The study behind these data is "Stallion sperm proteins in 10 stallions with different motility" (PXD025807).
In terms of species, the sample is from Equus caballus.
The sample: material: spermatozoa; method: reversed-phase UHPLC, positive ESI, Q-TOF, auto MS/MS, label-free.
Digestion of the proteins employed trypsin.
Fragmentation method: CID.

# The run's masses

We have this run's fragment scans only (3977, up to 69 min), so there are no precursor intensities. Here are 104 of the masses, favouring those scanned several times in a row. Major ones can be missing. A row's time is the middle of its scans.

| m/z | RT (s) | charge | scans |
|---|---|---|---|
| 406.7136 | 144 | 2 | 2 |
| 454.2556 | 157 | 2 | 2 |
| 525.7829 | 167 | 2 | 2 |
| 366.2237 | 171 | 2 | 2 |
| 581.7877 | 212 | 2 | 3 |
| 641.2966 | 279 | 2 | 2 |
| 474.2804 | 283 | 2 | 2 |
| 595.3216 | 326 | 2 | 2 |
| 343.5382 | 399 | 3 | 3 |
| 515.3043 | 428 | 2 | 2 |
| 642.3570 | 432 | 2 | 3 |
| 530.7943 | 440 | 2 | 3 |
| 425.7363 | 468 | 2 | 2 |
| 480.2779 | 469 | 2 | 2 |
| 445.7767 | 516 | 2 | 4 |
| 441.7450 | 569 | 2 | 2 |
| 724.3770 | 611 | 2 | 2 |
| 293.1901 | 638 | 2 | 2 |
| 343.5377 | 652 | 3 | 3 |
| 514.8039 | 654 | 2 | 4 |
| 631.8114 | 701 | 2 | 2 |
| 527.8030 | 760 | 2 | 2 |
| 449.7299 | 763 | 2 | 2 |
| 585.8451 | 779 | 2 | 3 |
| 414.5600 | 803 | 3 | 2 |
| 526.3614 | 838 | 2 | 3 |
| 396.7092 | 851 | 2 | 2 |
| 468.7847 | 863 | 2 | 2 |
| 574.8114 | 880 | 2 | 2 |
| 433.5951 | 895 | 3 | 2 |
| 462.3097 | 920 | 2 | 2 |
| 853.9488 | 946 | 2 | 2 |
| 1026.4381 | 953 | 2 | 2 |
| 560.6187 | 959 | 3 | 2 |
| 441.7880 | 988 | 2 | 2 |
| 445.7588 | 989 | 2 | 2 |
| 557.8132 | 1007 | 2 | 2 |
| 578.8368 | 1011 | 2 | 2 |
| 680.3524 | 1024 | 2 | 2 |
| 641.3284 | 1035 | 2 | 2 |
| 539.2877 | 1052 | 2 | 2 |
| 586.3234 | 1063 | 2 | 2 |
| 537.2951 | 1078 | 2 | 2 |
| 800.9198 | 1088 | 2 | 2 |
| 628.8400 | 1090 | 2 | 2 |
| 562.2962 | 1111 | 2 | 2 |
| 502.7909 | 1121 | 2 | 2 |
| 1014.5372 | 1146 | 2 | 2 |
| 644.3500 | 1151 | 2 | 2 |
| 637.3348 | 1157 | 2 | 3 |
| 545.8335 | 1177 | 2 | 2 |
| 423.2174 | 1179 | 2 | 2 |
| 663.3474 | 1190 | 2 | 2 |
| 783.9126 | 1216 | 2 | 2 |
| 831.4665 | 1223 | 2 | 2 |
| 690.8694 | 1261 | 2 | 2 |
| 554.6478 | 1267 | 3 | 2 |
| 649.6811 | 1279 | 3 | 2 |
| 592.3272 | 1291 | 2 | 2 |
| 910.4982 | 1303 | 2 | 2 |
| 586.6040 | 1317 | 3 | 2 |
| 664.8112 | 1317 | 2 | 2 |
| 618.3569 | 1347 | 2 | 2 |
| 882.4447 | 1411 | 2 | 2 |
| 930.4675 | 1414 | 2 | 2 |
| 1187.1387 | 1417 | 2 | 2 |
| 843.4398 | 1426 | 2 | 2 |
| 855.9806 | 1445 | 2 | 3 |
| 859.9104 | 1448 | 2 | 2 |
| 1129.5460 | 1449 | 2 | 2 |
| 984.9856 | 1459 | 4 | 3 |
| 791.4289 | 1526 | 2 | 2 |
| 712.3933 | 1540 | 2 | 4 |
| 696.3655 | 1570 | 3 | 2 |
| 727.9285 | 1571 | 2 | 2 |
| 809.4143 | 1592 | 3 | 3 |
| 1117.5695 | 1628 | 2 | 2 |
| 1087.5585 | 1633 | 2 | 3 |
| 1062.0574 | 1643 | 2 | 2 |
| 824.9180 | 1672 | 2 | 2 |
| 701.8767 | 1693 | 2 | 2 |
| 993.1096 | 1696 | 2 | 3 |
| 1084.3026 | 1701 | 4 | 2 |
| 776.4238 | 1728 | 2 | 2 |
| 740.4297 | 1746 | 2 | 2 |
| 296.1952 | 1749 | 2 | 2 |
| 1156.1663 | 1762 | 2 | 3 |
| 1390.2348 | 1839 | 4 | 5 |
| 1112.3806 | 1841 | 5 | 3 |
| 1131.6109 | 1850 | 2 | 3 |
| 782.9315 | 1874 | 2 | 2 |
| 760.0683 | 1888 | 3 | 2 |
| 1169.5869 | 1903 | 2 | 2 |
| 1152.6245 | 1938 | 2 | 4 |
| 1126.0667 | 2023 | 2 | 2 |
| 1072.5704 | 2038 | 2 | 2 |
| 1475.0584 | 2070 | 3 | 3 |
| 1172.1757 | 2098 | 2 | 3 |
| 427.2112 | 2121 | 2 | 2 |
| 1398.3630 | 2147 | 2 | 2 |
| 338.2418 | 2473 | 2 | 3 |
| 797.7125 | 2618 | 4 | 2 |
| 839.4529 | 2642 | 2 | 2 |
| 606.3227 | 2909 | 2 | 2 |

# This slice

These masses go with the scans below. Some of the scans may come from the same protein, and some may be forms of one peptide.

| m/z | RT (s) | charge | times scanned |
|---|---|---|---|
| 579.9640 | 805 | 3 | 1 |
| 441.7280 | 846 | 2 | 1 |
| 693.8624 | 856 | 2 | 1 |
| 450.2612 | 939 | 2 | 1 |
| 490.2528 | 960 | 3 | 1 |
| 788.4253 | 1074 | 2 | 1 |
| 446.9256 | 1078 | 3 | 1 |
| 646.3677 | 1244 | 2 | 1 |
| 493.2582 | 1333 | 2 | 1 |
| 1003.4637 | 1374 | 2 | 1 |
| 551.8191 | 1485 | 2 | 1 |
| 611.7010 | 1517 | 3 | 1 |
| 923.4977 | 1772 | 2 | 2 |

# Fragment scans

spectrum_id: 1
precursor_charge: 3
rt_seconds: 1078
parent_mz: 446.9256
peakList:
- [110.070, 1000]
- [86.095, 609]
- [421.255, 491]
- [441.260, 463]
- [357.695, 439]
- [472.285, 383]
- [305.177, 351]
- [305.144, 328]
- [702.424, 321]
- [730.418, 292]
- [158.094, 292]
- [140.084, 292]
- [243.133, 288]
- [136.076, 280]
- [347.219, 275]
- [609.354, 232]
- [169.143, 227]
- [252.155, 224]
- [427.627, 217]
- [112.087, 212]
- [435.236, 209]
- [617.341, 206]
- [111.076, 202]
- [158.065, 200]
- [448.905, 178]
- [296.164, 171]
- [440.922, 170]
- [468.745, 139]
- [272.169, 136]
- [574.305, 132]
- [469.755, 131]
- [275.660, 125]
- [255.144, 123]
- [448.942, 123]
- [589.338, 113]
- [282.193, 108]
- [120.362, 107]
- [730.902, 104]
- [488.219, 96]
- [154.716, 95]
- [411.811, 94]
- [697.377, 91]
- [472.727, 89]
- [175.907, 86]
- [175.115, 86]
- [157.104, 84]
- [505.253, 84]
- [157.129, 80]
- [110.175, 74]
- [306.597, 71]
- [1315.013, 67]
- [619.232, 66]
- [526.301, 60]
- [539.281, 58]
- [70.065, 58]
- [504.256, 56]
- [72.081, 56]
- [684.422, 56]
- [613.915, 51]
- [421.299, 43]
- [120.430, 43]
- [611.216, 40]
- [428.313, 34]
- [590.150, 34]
Peptide: FRAELLHSLPR (secure)
From: Actin like 9 (A0A3Q2HAZ2)
Peak identities: 70.065 -> imm. P; 86.095 -> imm. L/I; 110.070 -> imm. H; 112.087 -> imm. R-NH3; 158.094 -> y1-NH3+; 255.144 -> y2-NH3+; 272.169 -> y2+; 305.177 -> y5++; 347.219 -> a3+; 435.236 -> int. HSLP; 440.922 -> precursor-H2O+++; 472.285 -> y4+; 504.256 -> b4+; 609.354 -> y5+; 617.341 -> b5+; 702.424 -> a6+; 730.418 -> b6+

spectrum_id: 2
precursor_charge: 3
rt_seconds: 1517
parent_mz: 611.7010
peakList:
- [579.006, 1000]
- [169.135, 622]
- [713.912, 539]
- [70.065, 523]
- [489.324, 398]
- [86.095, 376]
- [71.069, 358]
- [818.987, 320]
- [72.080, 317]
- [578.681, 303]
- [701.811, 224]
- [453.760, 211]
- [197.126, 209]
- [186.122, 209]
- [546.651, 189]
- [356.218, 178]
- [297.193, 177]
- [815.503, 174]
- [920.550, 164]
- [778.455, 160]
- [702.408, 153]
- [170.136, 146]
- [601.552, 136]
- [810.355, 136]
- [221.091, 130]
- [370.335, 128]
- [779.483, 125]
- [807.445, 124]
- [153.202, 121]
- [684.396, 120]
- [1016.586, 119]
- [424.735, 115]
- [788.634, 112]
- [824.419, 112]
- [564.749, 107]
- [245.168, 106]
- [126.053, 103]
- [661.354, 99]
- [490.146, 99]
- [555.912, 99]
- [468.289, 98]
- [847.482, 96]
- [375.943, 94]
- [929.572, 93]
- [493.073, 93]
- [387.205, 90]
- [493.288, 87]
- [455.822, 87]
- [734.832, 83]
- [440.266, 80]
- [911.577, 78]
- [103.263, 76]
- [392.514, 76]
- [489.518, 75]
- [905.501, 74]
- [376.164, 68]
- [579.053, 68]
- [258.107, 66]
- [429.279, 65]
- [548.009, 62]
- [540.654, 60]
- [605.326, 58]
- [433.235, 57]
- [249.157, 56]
Peptide: VPPLQQLEILSSVGKPK (probable)
From: Coiled-coil domain containing 27 (CCDC27, F6TQQ2)
Peak identities: 70.065 -> imm. P; 72.080 -> imm. V; 86.095 -> imm. L/I; 169.135 -> a2+; 170.136 -> a2+ iso1; 197.126 -> b2+; 356.218 -> int. LEI; 429.279 -> y4+; 684.396 -> y7-H2O+; 702.408 -> y7+; 713.912 -> y13++; 815.503 -> y8+; 818.987 -> y15++; 905.501 -> b8+

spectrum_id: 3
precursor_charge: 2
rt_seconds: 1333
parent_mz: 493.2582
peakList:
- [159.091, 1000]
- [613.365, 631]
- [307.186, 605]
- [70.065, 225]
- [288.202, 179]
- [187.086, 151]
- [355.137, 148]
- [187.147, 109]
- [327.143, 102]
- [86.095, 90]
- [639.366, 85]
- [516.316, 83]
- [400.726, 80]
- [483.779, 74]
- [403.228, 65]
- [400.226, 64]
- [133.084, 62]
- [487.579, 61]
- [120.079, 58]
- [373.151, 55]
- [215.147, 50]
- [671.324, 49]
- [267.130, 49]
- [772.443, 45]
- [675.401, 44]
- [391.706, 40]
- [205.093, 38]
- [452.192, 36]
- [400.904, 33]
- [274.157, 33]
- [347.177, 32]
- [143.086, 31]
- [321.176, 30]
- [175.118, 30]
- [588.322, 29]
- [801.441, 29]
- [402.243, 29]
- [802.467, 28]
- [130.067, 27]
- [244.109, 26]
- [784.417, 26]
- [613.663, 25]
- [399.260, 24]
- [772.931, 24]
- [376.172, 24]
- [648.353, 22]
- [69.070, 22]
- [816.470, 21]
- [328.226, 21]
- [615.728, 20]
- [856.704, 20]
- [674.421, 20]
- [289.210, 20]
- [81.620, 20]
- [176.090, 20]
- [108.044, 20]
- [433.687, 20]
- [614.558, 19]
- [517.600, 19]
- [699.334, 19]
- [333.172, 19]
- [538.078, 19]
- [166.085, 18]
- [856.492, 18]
Peptide: EGWPLDIR (secure)
From: Aconitate hydratase, mitochondrial (ACO2, A0A9L0RDF4)
Peak identities: 70.065 -> imm. P; 86.095 -> imm. L/I; 159.091 -> imm. W; 175.118 -> y1+; 244.109 -> int. GW; 288.202 -> y2+; 307.186 -> y5++; 355.137 -> b3-H2O+; 373.151 -> b3+; 391.706 -> y6-NH3++; 400.226 -> y6++; 403.228 -> y3+; 452.192 -> b4-H2O+; 516.316 -> y4+; 613.365 -> y5+

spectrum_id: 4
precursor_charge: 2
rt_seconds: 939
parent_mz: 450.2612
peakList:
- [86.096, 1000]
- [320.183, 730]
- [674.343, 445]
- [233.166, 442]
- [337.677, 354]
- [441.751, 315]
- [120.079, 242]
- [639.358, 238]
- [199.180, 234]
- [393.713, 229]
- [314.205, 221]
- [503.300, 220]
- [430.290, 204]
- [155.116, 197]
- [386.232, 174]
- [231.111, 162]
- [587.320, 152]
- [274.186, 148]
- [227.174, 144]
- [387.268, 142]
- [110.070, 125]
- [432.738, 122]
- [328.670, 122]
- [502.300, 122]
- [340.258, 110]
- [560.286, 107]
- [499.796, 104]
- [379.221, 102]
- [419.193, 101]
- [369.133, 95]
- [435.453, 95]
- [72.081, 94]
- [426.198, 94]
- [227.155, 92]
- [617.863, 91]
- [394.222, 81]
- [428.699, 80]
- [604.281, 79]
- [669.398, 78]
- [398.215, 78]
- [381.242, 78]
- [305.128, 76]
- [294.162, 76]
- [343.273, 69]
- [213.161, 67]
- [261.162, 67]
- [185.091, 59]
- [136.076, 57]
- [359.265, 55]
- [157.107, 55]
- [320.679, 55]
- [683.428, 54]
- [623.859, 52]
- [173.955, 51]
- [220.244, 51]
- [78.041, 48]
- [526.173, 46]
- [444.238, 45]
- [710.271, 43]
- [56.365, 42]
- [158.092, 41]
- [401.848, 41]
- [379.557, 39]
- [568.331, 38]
Peptide: LFHDLVR (probable)
From: Prostate and testis expressed 2 (A0A3Q2HFM4)
Peak identities: 72.081 -> imm. V; 86.096 -> imm. L/I; 110.070 -> imm. H; 120.079 -> imm. F; 157.107 -> y1-H2O+; 158.092 -> y1-NH3+; 213.161 -> int. LV; 233.166 -> a2+; 261.162 -> b2+; 274.186 -> y2+; 320.183 -> y5++; 387.268 -> y3+; 393.713 -> y6++; 398.215 -> b3+; 441.751 -> precursor-NH3++; 502.300 -> y4+; 639.358 -> y5+

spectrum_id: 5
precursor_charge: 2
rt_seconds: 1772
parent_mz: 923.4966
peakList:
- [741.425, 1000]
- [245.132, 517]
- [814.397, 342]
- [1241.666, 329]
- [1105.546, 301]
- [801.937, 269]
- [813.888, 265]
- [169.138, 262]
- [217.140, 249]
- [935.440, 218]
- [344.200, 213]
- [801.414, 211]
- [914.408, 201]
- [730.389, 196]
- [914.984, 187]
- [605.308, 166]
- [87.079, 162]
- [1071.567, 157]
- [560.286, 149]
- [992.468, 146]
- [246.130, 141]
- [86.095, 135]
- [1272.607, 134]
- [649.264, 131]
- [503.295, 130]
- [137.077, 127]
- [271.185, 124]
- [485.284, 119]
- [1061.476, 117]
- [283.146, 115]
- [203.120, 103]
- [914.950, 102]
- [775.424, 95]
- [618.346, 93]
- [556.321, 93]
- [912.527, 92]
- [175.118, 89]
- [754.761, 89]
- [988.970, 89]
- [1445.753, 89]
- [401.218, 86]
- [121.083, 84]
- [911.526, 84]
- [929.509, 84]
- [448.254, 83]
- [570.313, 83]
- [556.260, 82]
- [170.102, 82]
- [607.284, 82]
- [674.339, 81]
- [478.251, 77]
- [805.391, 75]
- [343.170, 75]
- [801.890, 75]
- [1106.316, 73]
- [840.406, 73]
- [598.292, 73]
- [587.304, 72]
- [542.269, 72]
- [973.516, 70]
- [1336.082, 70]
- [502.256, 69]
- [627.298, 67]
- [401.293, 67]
Peptide: IMVGGFGLC(cam)GIPENLIR (probable)
From: 3-oxoacid CoA-transferase (OXCT2, A0A9L0S1J1)
Peak identities: 86.095 -> imm. L/I; 175.118 -> y1+; 217.140 -> a2+; 245.132 -> b2+; 344.200 -> b3+; 401.218 -> b4+; 401.293 -> y3+; 587.304 -> b6-H2O+; 605.308 -> b6+; 741.425 -> y6+; 775.424 -> b8+; 801.414 -> y15++; 911.526 -> y8+; 912.527 -> y8+ iso1; 914.984 -> precursor-NH3++; 935.440 -> b9+; 992.468 -> b10+; 1071.567 -> y9+; 1105.546 -> b11+; 1241.666 -> y11+; 1445.753 -> y13+

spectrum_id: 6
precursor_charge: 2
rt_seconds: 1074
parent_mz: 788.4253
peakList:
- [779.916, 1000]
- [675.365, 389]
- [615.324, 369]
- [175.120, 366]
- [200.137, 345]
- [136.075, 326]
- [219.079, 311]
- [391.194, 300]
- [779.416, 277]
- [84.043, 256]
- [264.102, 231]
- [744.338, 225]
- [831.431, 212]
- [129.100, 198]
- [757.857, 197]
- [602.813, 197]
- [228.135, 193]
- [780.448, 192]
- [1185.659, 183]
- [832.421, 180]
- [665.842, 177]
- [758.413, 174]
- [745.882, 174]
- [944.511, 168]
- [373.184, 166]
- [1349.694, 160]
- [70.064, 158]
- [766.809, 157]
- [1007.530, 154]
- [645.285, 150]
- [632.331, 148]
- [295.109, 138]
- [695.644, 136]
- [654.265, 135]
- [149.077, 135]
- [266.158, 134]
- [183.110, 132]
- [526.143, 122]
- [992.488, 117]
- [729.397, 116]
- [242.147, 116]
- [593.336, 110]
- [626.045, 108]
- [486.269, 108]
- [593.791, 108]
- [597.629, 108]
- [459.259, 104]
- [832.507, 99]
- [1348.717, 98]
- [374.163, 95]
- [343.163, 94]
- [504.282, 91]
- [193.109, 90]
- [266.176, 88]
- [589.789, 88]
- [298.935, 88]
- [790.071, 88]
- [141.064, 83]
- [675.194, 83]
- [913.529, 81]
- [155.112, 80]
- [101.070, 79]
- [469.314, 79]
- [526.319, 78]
Peptide: QVYIQLANDDKIR (secure)
From: Transcription factor A, mitochondrial (TFAM, A0A3Q2H4F5)
Peak identities: 84.043 -> imm. Q-NH3; 101.070 -> a1+; 136.075 -> imm. Y; 175.120 -> y1+; 200.137 -> a2+; 228.135 -> b2+; 242.147 -> int. IQ; 373.184 -> b3-H2O+; 391.194 -> b3+; 486.269 -> b4-H2O+; 504.282 -> b4+; 593.336 -> y10++; 615.324 -> b5-NH3+; 632.331 -> b5+; 779.416 -> precursor-H2O++; 779.916 -> precursor-NH3++; 831.431 -> y7+; 944.511 -> y8+; 1185.659 -> y10+; 1348.717 -> y11+

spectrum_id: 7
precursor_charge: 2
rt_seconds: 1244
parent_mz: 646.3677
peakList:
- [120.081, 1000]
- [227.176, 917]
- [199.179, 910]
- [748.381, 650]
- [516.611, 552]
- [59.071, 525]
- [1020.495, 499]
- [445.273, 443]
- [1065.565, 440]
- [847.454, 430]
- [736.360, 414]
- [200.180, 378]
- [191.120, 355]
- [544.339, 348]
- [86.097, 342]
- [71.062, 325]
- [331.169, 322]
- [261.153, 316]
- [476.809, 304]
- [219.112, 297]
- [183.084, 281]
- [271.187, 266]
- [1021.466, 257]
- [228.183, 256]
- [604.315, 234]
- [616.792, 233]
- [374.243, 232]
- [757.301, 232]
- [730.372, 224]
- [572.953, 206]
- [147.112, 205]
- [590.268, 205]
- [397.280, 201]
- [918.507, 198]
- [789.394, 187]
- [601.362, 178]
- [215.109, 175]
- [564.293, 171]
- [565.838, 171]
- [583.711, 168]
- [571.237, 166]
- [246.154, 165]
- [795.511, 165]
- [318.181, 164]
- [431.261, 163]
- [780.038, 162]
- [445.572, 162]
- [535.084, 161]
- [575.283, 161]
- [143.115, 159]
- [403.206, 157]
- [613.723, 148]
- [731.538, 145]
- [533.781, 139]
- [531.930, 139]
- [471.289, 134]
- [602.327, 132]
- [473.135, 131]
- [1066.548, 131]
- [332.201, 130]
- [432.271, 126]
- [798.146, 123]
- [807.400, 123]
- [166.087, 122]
Peptide: IIFAVGSDQTLK (secure)
From: Cilia- and flagella-associated protein 57 (CFAP57, F6TVM2)
Peak identities: 86.097 -> imm. L/I; 120.081 -> imm. F; 147.112 -> y1+; 199.179 -> a2+; 227.176 -> b2+; 318.181 -> int. FAV; 374.243 -> b3+; 445.273 -> b4+; 471.289 -> y4-H2O+; 544.339 -> b5+; 601.362 -> b6+; 730.372 -> y7-H2O+; 748.381 -> y7+; 847.454 -> y8+; 918.507 -> y9+; 1065.565 -> y10+

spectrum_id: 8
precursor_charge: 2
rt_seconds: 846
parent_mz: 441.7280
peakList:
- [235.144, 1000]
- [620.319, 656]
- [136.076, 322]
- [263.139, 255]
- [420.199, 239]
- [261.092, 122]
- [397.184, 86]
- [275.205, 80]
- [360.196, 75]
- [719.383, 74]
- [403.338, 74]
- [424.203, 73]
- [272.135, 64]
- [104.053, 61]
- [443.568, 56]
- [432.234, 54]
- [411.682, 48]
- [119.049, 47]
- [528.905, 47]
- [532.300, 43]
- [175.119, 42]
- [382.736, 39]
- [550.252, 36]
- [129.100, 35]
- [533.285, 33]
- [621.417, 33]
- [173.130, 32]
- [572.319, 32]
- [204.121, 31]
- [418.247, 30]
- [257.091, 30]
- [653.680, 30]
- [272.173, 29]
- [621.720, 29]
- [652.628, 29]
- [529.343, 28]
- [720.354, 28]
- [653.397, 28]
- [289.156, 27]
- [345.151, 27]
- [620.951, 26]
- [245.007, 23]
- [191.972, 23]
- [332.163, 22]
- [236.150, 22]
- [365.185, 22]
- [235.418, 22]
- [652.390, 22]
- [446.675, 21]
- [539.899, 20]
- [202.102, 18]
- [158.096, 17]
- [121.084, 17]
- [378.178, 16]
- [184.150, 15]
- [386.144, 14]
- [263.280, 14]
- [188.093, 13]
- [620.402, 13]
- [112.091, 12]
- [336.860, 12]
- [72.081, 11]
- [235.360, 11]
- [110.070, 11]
Peptide: YVSIMNR (secure)
From: Spermatogenesis and centriole associated 1 (SPATC1, A0A9L0TIY4)
Peak identities: 72.081 -> imm. V; 104.053 -> imm. M; 136.076 -> imm. Y; 175.119 -> y1+; 235.144 -> a2+; 263.139 -> b2+; 272.135 -> y2-NH3+; 289.156 -> y2+; 332.163 -> b3-H2O+; 360.196 -> y6++; 420.199 -> y3+; 533.285 -> y4+; 620.319 -> y5+; 719.383 -> y6+

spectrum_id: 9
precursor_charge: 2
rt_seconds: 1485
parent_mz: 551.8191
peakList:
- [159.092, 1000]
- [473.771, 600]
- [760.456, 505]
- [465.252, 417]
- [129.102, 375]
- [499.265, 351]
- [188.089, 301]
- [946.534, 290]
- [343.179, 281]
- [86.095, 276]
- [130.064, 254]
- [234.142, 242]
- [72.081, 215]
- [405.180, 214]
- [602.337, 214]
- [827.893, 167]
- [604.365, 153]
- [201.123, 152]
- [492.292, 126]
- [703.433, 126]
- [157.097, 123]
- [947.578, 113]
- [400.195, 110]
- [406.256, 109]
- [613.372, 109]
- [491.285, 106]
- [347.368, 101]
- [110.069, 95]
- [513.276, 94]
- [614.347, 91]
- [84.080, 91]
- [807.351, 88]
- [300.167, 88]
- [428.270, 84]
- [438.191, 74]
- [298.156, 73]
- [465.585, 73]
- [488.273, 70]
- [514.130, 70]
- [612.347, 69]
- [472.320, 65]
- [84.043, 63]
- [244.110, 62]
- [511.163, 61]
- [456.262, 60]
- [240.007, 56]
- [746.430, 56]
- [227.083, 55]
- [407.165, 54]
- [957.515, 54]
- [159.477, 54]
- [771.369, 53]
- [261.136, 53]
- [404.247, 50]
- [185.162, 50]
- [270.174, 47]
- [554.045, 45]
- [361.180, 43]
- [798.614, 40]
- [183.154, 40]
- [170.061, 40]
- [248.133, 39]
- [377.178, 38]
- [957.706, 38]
Peptide: GVWGVLSGLSK (secure)
From: Transcription factor A, mitochondrial (TFAM, F6YUX4)
Peak identities: 72.081 -> imm. V; 84.080 -> imm. K-NH3; 86.095 -> imm. L/I; 129.102 -> a2+; 157.097 -> b2+; 159.092 -> imm. W; 201.123 -> int. LS; 234.142 -> y2+; 343.179 -> b3+; 400.195 -> b4+; 404.247 -> y4+; 456.262 -> int. WGVL; 465.252 -> y9-NH3++; 473.771 -> y9++; 491.285 -> y5+; 499.265 -> b5+; 604.365 -> y6+; 612.347 -> b6+; 703.433 -> y7+; 760.456 -> y8+; 946.534 -> y9+

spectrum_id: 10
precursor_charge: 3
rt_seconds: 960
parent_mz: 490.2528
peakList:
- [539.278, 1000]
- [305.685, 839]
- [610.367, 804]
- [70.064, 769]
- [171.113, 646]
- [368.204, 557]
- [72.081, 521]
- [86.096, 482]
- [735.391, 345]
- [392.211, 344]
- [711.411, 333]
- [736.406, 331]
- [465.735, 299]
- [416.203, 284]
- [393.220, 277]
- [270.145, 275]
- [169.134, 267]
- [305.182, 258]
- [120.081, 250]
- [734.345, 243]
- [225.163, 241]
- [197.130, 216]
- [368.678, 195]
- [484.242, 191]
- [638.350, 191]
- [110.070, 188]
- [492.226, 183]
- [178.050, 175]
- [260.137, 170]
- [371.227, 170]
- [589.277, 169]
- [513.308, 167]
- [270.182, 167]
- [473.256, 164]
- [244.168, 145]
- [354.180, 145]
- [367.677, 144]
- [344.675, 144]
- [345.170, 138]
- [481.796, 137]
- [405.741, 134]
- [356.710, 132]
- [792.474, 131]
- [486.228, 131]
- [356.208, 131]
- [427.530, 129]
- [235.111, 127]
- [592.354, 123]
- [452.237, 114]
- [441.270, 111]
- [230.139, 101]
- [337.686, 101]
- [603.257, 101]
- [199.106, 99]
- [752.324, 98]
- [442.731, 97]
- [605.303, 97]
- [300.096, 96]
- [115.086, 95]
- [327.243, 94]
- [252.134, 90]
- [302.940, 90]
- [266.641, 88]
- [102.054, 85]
Peptide: TPGPLTAPGWGASRT (uncertain)
From: MPV17 mitochondrial inner membrane protein like 2 (MPV17L2, F6UWZ7), if the peptide is right
Peak identities: 70.064 -> imm. P; 86.096 -> imm. L/I; 102.054 -> y1-H2O+; 171.113 -> a2+; 199.106 -> b2+; 367.677 -> y7++; 416.203 -> y8++; 484.242 -> precursor-H2O+++; 638.350 -> b7+; 734.345 -> y7+; 735.391 -> b8+

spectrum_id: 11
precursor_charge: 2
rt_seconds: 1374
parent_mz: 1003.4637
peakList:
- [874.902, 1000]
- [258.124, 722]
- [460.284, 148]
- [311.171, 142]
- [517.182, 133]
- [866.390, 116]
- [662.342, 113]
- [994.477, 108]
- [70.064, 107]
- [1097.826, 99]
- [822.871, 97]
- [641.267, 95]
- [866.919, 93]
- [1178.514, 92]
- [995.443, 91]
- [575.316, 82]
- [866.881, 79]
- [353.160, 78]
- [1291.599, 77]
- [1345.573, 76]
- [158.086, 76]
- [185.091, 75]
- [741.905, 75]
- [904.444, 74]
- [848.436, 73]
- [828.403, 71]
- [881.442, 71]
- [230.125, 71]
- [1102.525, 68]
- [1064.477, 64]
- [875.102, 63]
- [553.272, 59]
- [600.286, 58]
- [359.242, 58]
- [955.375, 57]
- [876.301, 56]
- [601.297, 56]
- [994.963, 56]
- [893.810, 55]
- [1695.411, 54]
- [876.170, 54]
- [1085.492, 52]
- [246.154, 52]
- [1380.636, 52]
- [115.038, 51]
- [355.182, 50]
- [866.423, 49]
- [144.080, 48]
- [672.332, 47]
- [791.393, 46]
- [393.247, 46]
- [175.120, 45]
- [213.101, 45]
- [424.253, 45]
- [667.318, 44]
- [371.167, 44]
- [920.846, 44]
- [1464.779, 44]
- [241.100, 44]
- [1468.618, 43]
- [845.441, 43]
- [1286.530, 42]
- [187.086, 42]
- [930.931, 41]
Peptide: AWPSWSLNC(cam)QNSDTLAR (secure)
From: Lysozyme A (LYZL4, F6ZMI7)
Peak identities: 70.064 -> imm. P; 175.120 -> y1+; 185.091 -> int. PS; 230.125 -> a2+; 246.154 -> y2+; 258.124 -> b2+; 355.182 -> b3+; 359.242 -> y3+; 460.284 -> y4+; 517.182 -> int. NC(cam)QN; 575.316 -> y5+; 662.342 -> y6+; 828.403 -> b7+; 866.390 -> y15-NH3++; 874.902 -> y15++; 904.444 -> y8+; 994.477 -> precursor-H2O++; 994.963 -> precursor-NH3++; 1064.477 -> y9+; 1178.514 -> y10+; 1291.599 -> y11+

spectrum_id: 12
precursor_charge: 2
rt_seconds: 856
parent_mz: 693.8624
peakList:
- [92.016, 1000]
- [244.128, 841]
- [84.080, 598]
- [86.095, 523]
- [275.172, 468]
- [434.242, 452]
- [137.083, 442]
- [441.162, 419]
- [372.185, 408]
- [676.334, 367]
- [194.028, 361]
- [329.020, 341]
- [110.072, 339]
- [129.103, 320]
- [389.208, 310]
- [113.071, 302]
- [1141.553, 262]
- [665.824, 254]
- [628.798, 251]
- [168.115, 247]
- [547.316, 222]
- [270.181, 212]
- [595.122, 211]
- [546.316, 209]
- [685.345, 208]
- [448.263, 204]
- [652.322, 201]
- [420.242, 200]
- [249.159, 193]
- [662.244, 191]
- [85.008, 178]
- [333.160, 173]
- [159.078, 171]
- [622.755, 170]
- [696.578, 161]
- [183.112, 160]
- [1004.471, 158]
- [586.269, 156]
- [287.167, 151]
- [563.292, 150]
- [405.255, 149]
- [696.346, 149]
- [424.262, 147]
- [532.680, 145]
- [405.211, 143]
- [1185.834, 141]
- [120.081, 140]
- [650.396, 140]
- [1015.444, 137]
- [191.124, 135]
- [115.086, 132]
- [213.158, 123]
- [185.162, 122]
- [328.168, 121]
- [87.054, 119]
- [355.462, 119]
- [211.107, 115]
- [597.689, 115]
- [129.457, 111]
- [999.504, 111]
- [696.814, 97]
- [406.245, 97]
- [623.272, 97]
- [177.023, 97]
Peptide: KDQVDADLINAGK (probable)
From: 3-oxoacid CoA-transferase (OXCT2, A0A9L0S1J1)
Peak identities: 84.080 -> imm. K-NH3; 86.095 -> imm. L/I; 129.103 -> y1-H2O+; 244.128 -> b2+; 275.172 -> y3+; 372.185 -> b3+; 389.208 -> y4+; 563.292 -> y11-H2O++; 685.345 -> precursor-NH3++

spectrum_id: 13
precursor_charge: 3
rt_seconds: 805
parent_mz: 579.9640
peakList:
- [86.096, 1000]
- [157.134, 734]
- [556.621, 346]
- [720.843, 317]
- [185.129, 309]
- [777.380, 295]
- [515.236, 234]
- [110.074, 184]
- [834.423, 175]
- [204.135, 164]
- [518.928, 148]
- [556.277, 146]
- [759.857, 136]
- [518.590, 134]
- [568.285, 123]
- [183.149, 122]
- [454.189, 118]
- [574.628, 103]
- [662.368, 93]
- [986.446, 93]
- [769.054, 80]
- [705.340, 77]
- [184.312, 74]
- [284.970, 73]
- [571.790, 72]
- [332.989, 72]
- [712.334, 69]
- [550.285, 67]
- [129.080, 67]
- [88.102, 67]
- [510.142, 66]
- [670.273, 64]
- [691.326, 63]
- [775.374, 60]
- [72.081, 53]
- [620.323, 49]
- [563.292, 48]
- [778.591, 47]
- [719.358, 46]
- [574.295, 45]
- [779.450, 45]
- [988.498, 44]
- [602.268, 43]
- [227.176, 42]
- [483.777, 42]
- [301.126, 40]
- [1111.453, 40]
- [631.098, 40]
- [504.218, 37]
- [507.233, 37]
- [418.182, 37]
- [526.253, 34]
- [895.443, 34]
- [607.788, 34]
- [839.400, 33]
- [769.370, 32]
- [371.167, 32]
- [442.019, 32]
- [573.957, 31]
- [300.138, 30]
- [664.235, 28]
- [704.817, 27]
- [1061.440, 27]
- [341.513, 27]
Peptide: ALLNNSHYYHLAHGK (probable)
From: Dihydrolipoyl dehydrogenase (DLD, F6U3F1)
Peak identities: 86.096 -> imm. L/I; 110.074 -> imm. H; 157.134 -> a2+; 185.129 -> b2+; 204.135 -> y2+; 227.176 -> int. LL; 518.590 -> y13+++; 518.928 -> y13+++ iso1; 563.292 -> y9++; 573.957 -> precursor-H2O+++; 574.295 -> precursor-NH3+++; 662.368 -> y6+; 712.334 -> y12-NH3++; 720.843 -> y12++; 777.380 -> y13++; 895.443 -> b8-H2O+; 988.498 -> y8+

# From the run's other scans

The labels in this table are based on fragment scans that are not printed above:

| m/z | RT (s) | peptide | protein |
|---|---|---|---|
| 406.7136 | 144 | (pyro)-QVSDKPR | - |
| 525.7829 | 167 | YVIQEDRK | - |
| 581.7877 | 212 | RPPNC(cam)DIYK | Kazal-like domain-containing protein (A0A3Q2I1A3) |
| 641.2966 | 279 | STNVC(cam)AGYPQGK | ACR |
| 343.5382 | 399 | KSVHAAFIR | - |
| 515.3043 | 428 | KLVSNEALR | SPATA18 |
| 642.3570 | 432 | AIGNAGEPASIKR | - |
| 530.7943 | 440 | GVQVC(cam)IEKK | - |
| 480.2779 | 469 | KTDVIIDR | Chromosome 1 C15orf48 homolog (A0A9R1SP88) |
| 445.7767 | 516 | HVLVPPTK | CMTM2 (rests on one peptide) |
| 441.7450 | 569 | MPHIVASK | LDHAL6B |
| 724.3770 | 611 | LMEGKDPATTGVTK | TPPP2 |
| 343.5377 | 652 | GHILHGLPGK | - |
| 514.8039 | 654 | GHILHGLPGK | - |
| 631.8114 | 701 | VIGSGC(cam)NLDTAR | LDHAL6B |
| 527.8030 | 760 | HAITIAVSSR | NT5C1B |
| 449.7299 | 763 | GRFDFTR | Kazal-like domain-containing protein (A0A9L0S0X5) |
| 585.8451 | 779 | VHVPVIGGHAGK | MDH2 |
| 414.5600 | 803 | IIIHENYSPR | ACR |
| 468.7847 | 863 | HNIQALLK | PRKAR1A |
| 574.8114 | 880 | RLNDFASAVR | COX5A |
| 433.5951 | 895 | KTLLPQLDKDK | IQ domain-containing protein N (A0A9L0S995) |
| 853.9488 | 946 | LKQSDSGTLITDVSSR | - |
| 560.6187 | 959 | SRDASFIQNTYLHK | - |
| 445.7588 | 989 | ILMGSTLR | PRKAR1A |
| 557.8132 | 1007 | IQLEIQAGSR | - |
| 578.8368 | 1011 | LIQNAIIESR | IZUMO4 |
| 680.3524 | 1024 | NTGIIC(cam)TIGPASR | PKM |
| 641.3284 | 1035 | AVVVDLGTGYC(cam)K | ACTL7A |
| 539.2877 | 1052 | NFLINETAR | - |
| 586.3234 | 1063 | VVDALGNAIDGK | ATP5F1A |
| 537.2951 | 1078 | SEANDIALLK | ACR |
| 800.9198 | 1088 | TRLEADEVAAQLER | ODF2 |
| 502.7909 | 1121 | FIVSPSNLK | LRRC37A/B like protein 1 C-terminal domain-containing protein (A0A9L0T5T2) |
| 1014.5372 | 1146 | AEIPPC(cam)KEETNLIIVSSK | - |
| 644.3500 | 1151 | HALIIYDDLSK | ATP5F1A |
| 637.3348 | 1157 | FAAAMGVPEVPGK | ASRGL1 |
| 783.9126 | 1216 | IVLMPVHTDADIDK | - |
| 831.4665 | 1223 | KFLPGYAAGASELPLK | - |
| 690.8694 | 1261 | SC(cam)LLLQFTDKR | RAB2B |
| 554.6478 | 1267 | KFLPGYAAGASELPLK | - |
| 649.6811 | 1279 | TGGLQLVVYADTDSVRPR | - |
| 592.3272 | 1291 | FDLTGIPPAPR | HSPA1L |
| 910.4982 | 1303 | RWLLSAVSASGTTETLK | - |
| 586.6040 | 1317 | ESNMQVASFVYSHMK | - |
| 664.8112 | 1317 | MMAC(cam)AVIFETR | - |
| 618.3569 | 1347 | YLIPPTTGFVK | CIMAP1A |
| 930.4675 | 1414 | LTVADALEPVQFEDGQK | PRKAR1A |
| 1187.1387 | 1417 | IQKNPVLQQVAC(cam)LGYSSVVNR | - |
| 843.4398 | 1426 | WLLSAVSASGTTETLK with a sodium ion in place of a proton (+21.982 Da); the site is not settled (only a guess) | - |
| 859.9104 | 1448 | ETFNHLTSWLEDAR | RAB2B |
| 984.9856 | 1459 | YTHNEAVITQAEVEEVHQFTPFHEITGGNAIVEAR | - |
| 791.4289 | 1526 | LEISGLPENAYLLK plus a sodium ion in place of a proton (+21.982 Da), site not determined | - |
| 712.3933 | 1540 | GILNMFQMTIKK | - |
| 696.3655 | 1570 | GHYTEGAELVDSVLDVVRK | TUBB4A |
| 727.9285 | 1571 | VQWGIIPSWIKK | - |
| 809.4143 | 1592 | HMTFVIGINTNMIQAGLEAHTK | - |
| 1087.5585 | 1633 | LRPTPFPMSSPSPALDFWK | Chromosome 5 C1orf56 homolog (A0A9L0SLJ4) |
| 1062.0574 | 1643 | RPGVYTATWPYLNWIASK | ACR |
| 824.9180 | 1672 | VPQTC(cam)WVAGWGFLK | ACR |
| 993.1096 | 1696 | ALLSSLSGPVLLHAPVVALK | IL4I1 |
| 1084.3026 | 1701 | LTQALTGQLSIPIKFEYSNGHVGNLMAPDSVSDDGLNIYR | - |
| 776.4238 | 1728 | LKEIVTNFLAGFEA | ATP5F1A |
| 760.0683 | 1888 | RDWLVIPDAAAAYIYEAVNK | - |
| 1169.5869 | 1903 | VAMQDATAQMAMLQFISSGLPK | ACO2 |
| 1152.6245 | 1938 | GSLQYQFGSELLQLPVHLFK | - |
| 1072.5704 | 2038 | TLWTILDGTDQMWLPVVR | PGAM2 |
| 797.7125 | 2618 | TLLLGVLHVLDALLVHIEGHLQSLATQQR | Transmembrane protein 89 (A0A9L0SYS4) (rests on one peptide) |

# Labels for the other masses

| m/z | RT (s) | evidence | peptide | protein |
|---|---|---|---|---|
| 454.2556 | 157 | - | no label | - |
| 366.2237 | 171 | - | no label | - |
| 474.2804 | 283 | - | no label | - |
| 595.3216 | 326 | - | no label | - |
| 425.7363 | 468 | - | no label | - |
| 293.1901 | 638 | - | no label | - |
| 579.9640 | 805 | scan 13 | ALLNNSHYYHLAHGK | DLD |
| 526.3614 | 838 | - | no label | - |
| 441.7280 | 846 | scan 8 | YVSIMNR | SPATC1 |
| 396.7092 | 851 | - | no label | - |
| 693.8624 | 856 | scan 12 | KDQVDADLINAGK | OXCT2 |
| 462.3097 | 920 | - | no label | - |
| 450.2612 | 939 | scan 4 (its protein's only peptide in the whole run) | LFHDLVR | Prostate and testis expressed 2 (A0A3Q2HFM4) (rests on one peptide) |
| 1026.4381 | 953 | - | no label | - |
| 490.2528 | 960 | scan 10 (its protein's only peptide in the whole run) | TPGPLTAPGWGASRT (uncertain) | MPV17L2, if the peptide is right (rests on one peptide) |
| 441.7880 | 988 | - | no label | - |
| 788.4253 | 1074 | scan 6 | QVYIQLANDDKIR | TFAM |
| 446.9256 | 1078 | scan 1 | FRAELLHSLPR | Actin like 9 (A0A3Q2HAZ2) |
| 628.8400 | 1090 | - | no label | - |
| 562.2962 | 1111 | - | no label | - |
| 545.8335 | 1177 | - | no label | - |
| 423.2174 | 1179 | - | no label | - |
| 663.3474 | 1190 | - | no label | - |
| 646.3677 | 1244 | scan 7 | IIFAVGSDQTLK | CFAP57 |
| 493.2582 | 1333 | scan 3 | EGWPLDIR | ACO2 |
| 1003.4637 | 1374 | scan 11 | AWPSWSLNC(cam)QNSDTLAR | LYZL4 |
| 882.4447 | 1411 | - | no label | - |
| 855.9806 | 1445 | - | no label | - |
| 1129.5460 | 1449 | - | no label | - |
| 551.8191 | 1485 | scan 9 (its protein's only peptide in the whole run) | GVWGVLSGLSK | TFAM (rests on one peptide) |
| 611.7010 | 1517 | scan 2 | VPPLQQLEILSSVGKPK | CCDC27 |
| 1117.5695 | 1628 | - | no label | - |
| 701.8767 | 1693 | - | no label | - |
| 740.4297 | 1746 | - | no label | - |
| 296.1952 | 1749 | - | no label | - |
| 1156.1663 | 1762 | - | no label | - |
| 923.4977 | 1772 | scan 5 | IMVGGFGLC(cam)GIPENLIR | OXCT2 |
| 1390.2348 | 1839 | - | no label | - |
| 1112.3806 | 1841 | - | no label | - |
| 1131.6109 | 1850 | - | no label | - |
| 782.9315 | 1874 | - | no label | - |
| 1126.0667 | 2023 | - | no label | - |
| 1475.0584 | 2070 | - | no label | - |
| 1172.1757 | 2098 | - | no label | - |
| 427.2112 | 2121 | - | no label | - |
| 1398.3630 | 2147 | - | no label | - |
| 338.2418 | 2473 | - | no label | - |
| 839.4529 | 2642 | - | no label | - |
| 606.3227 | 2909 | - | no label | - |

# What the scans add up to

- Scans 5 and 12: 2 peptides of 3-oxoacid CoA-transferase (OXCT2, A0A9L0S1J1). These scans cover residues 161-177 and 455-467 of its 656 residues.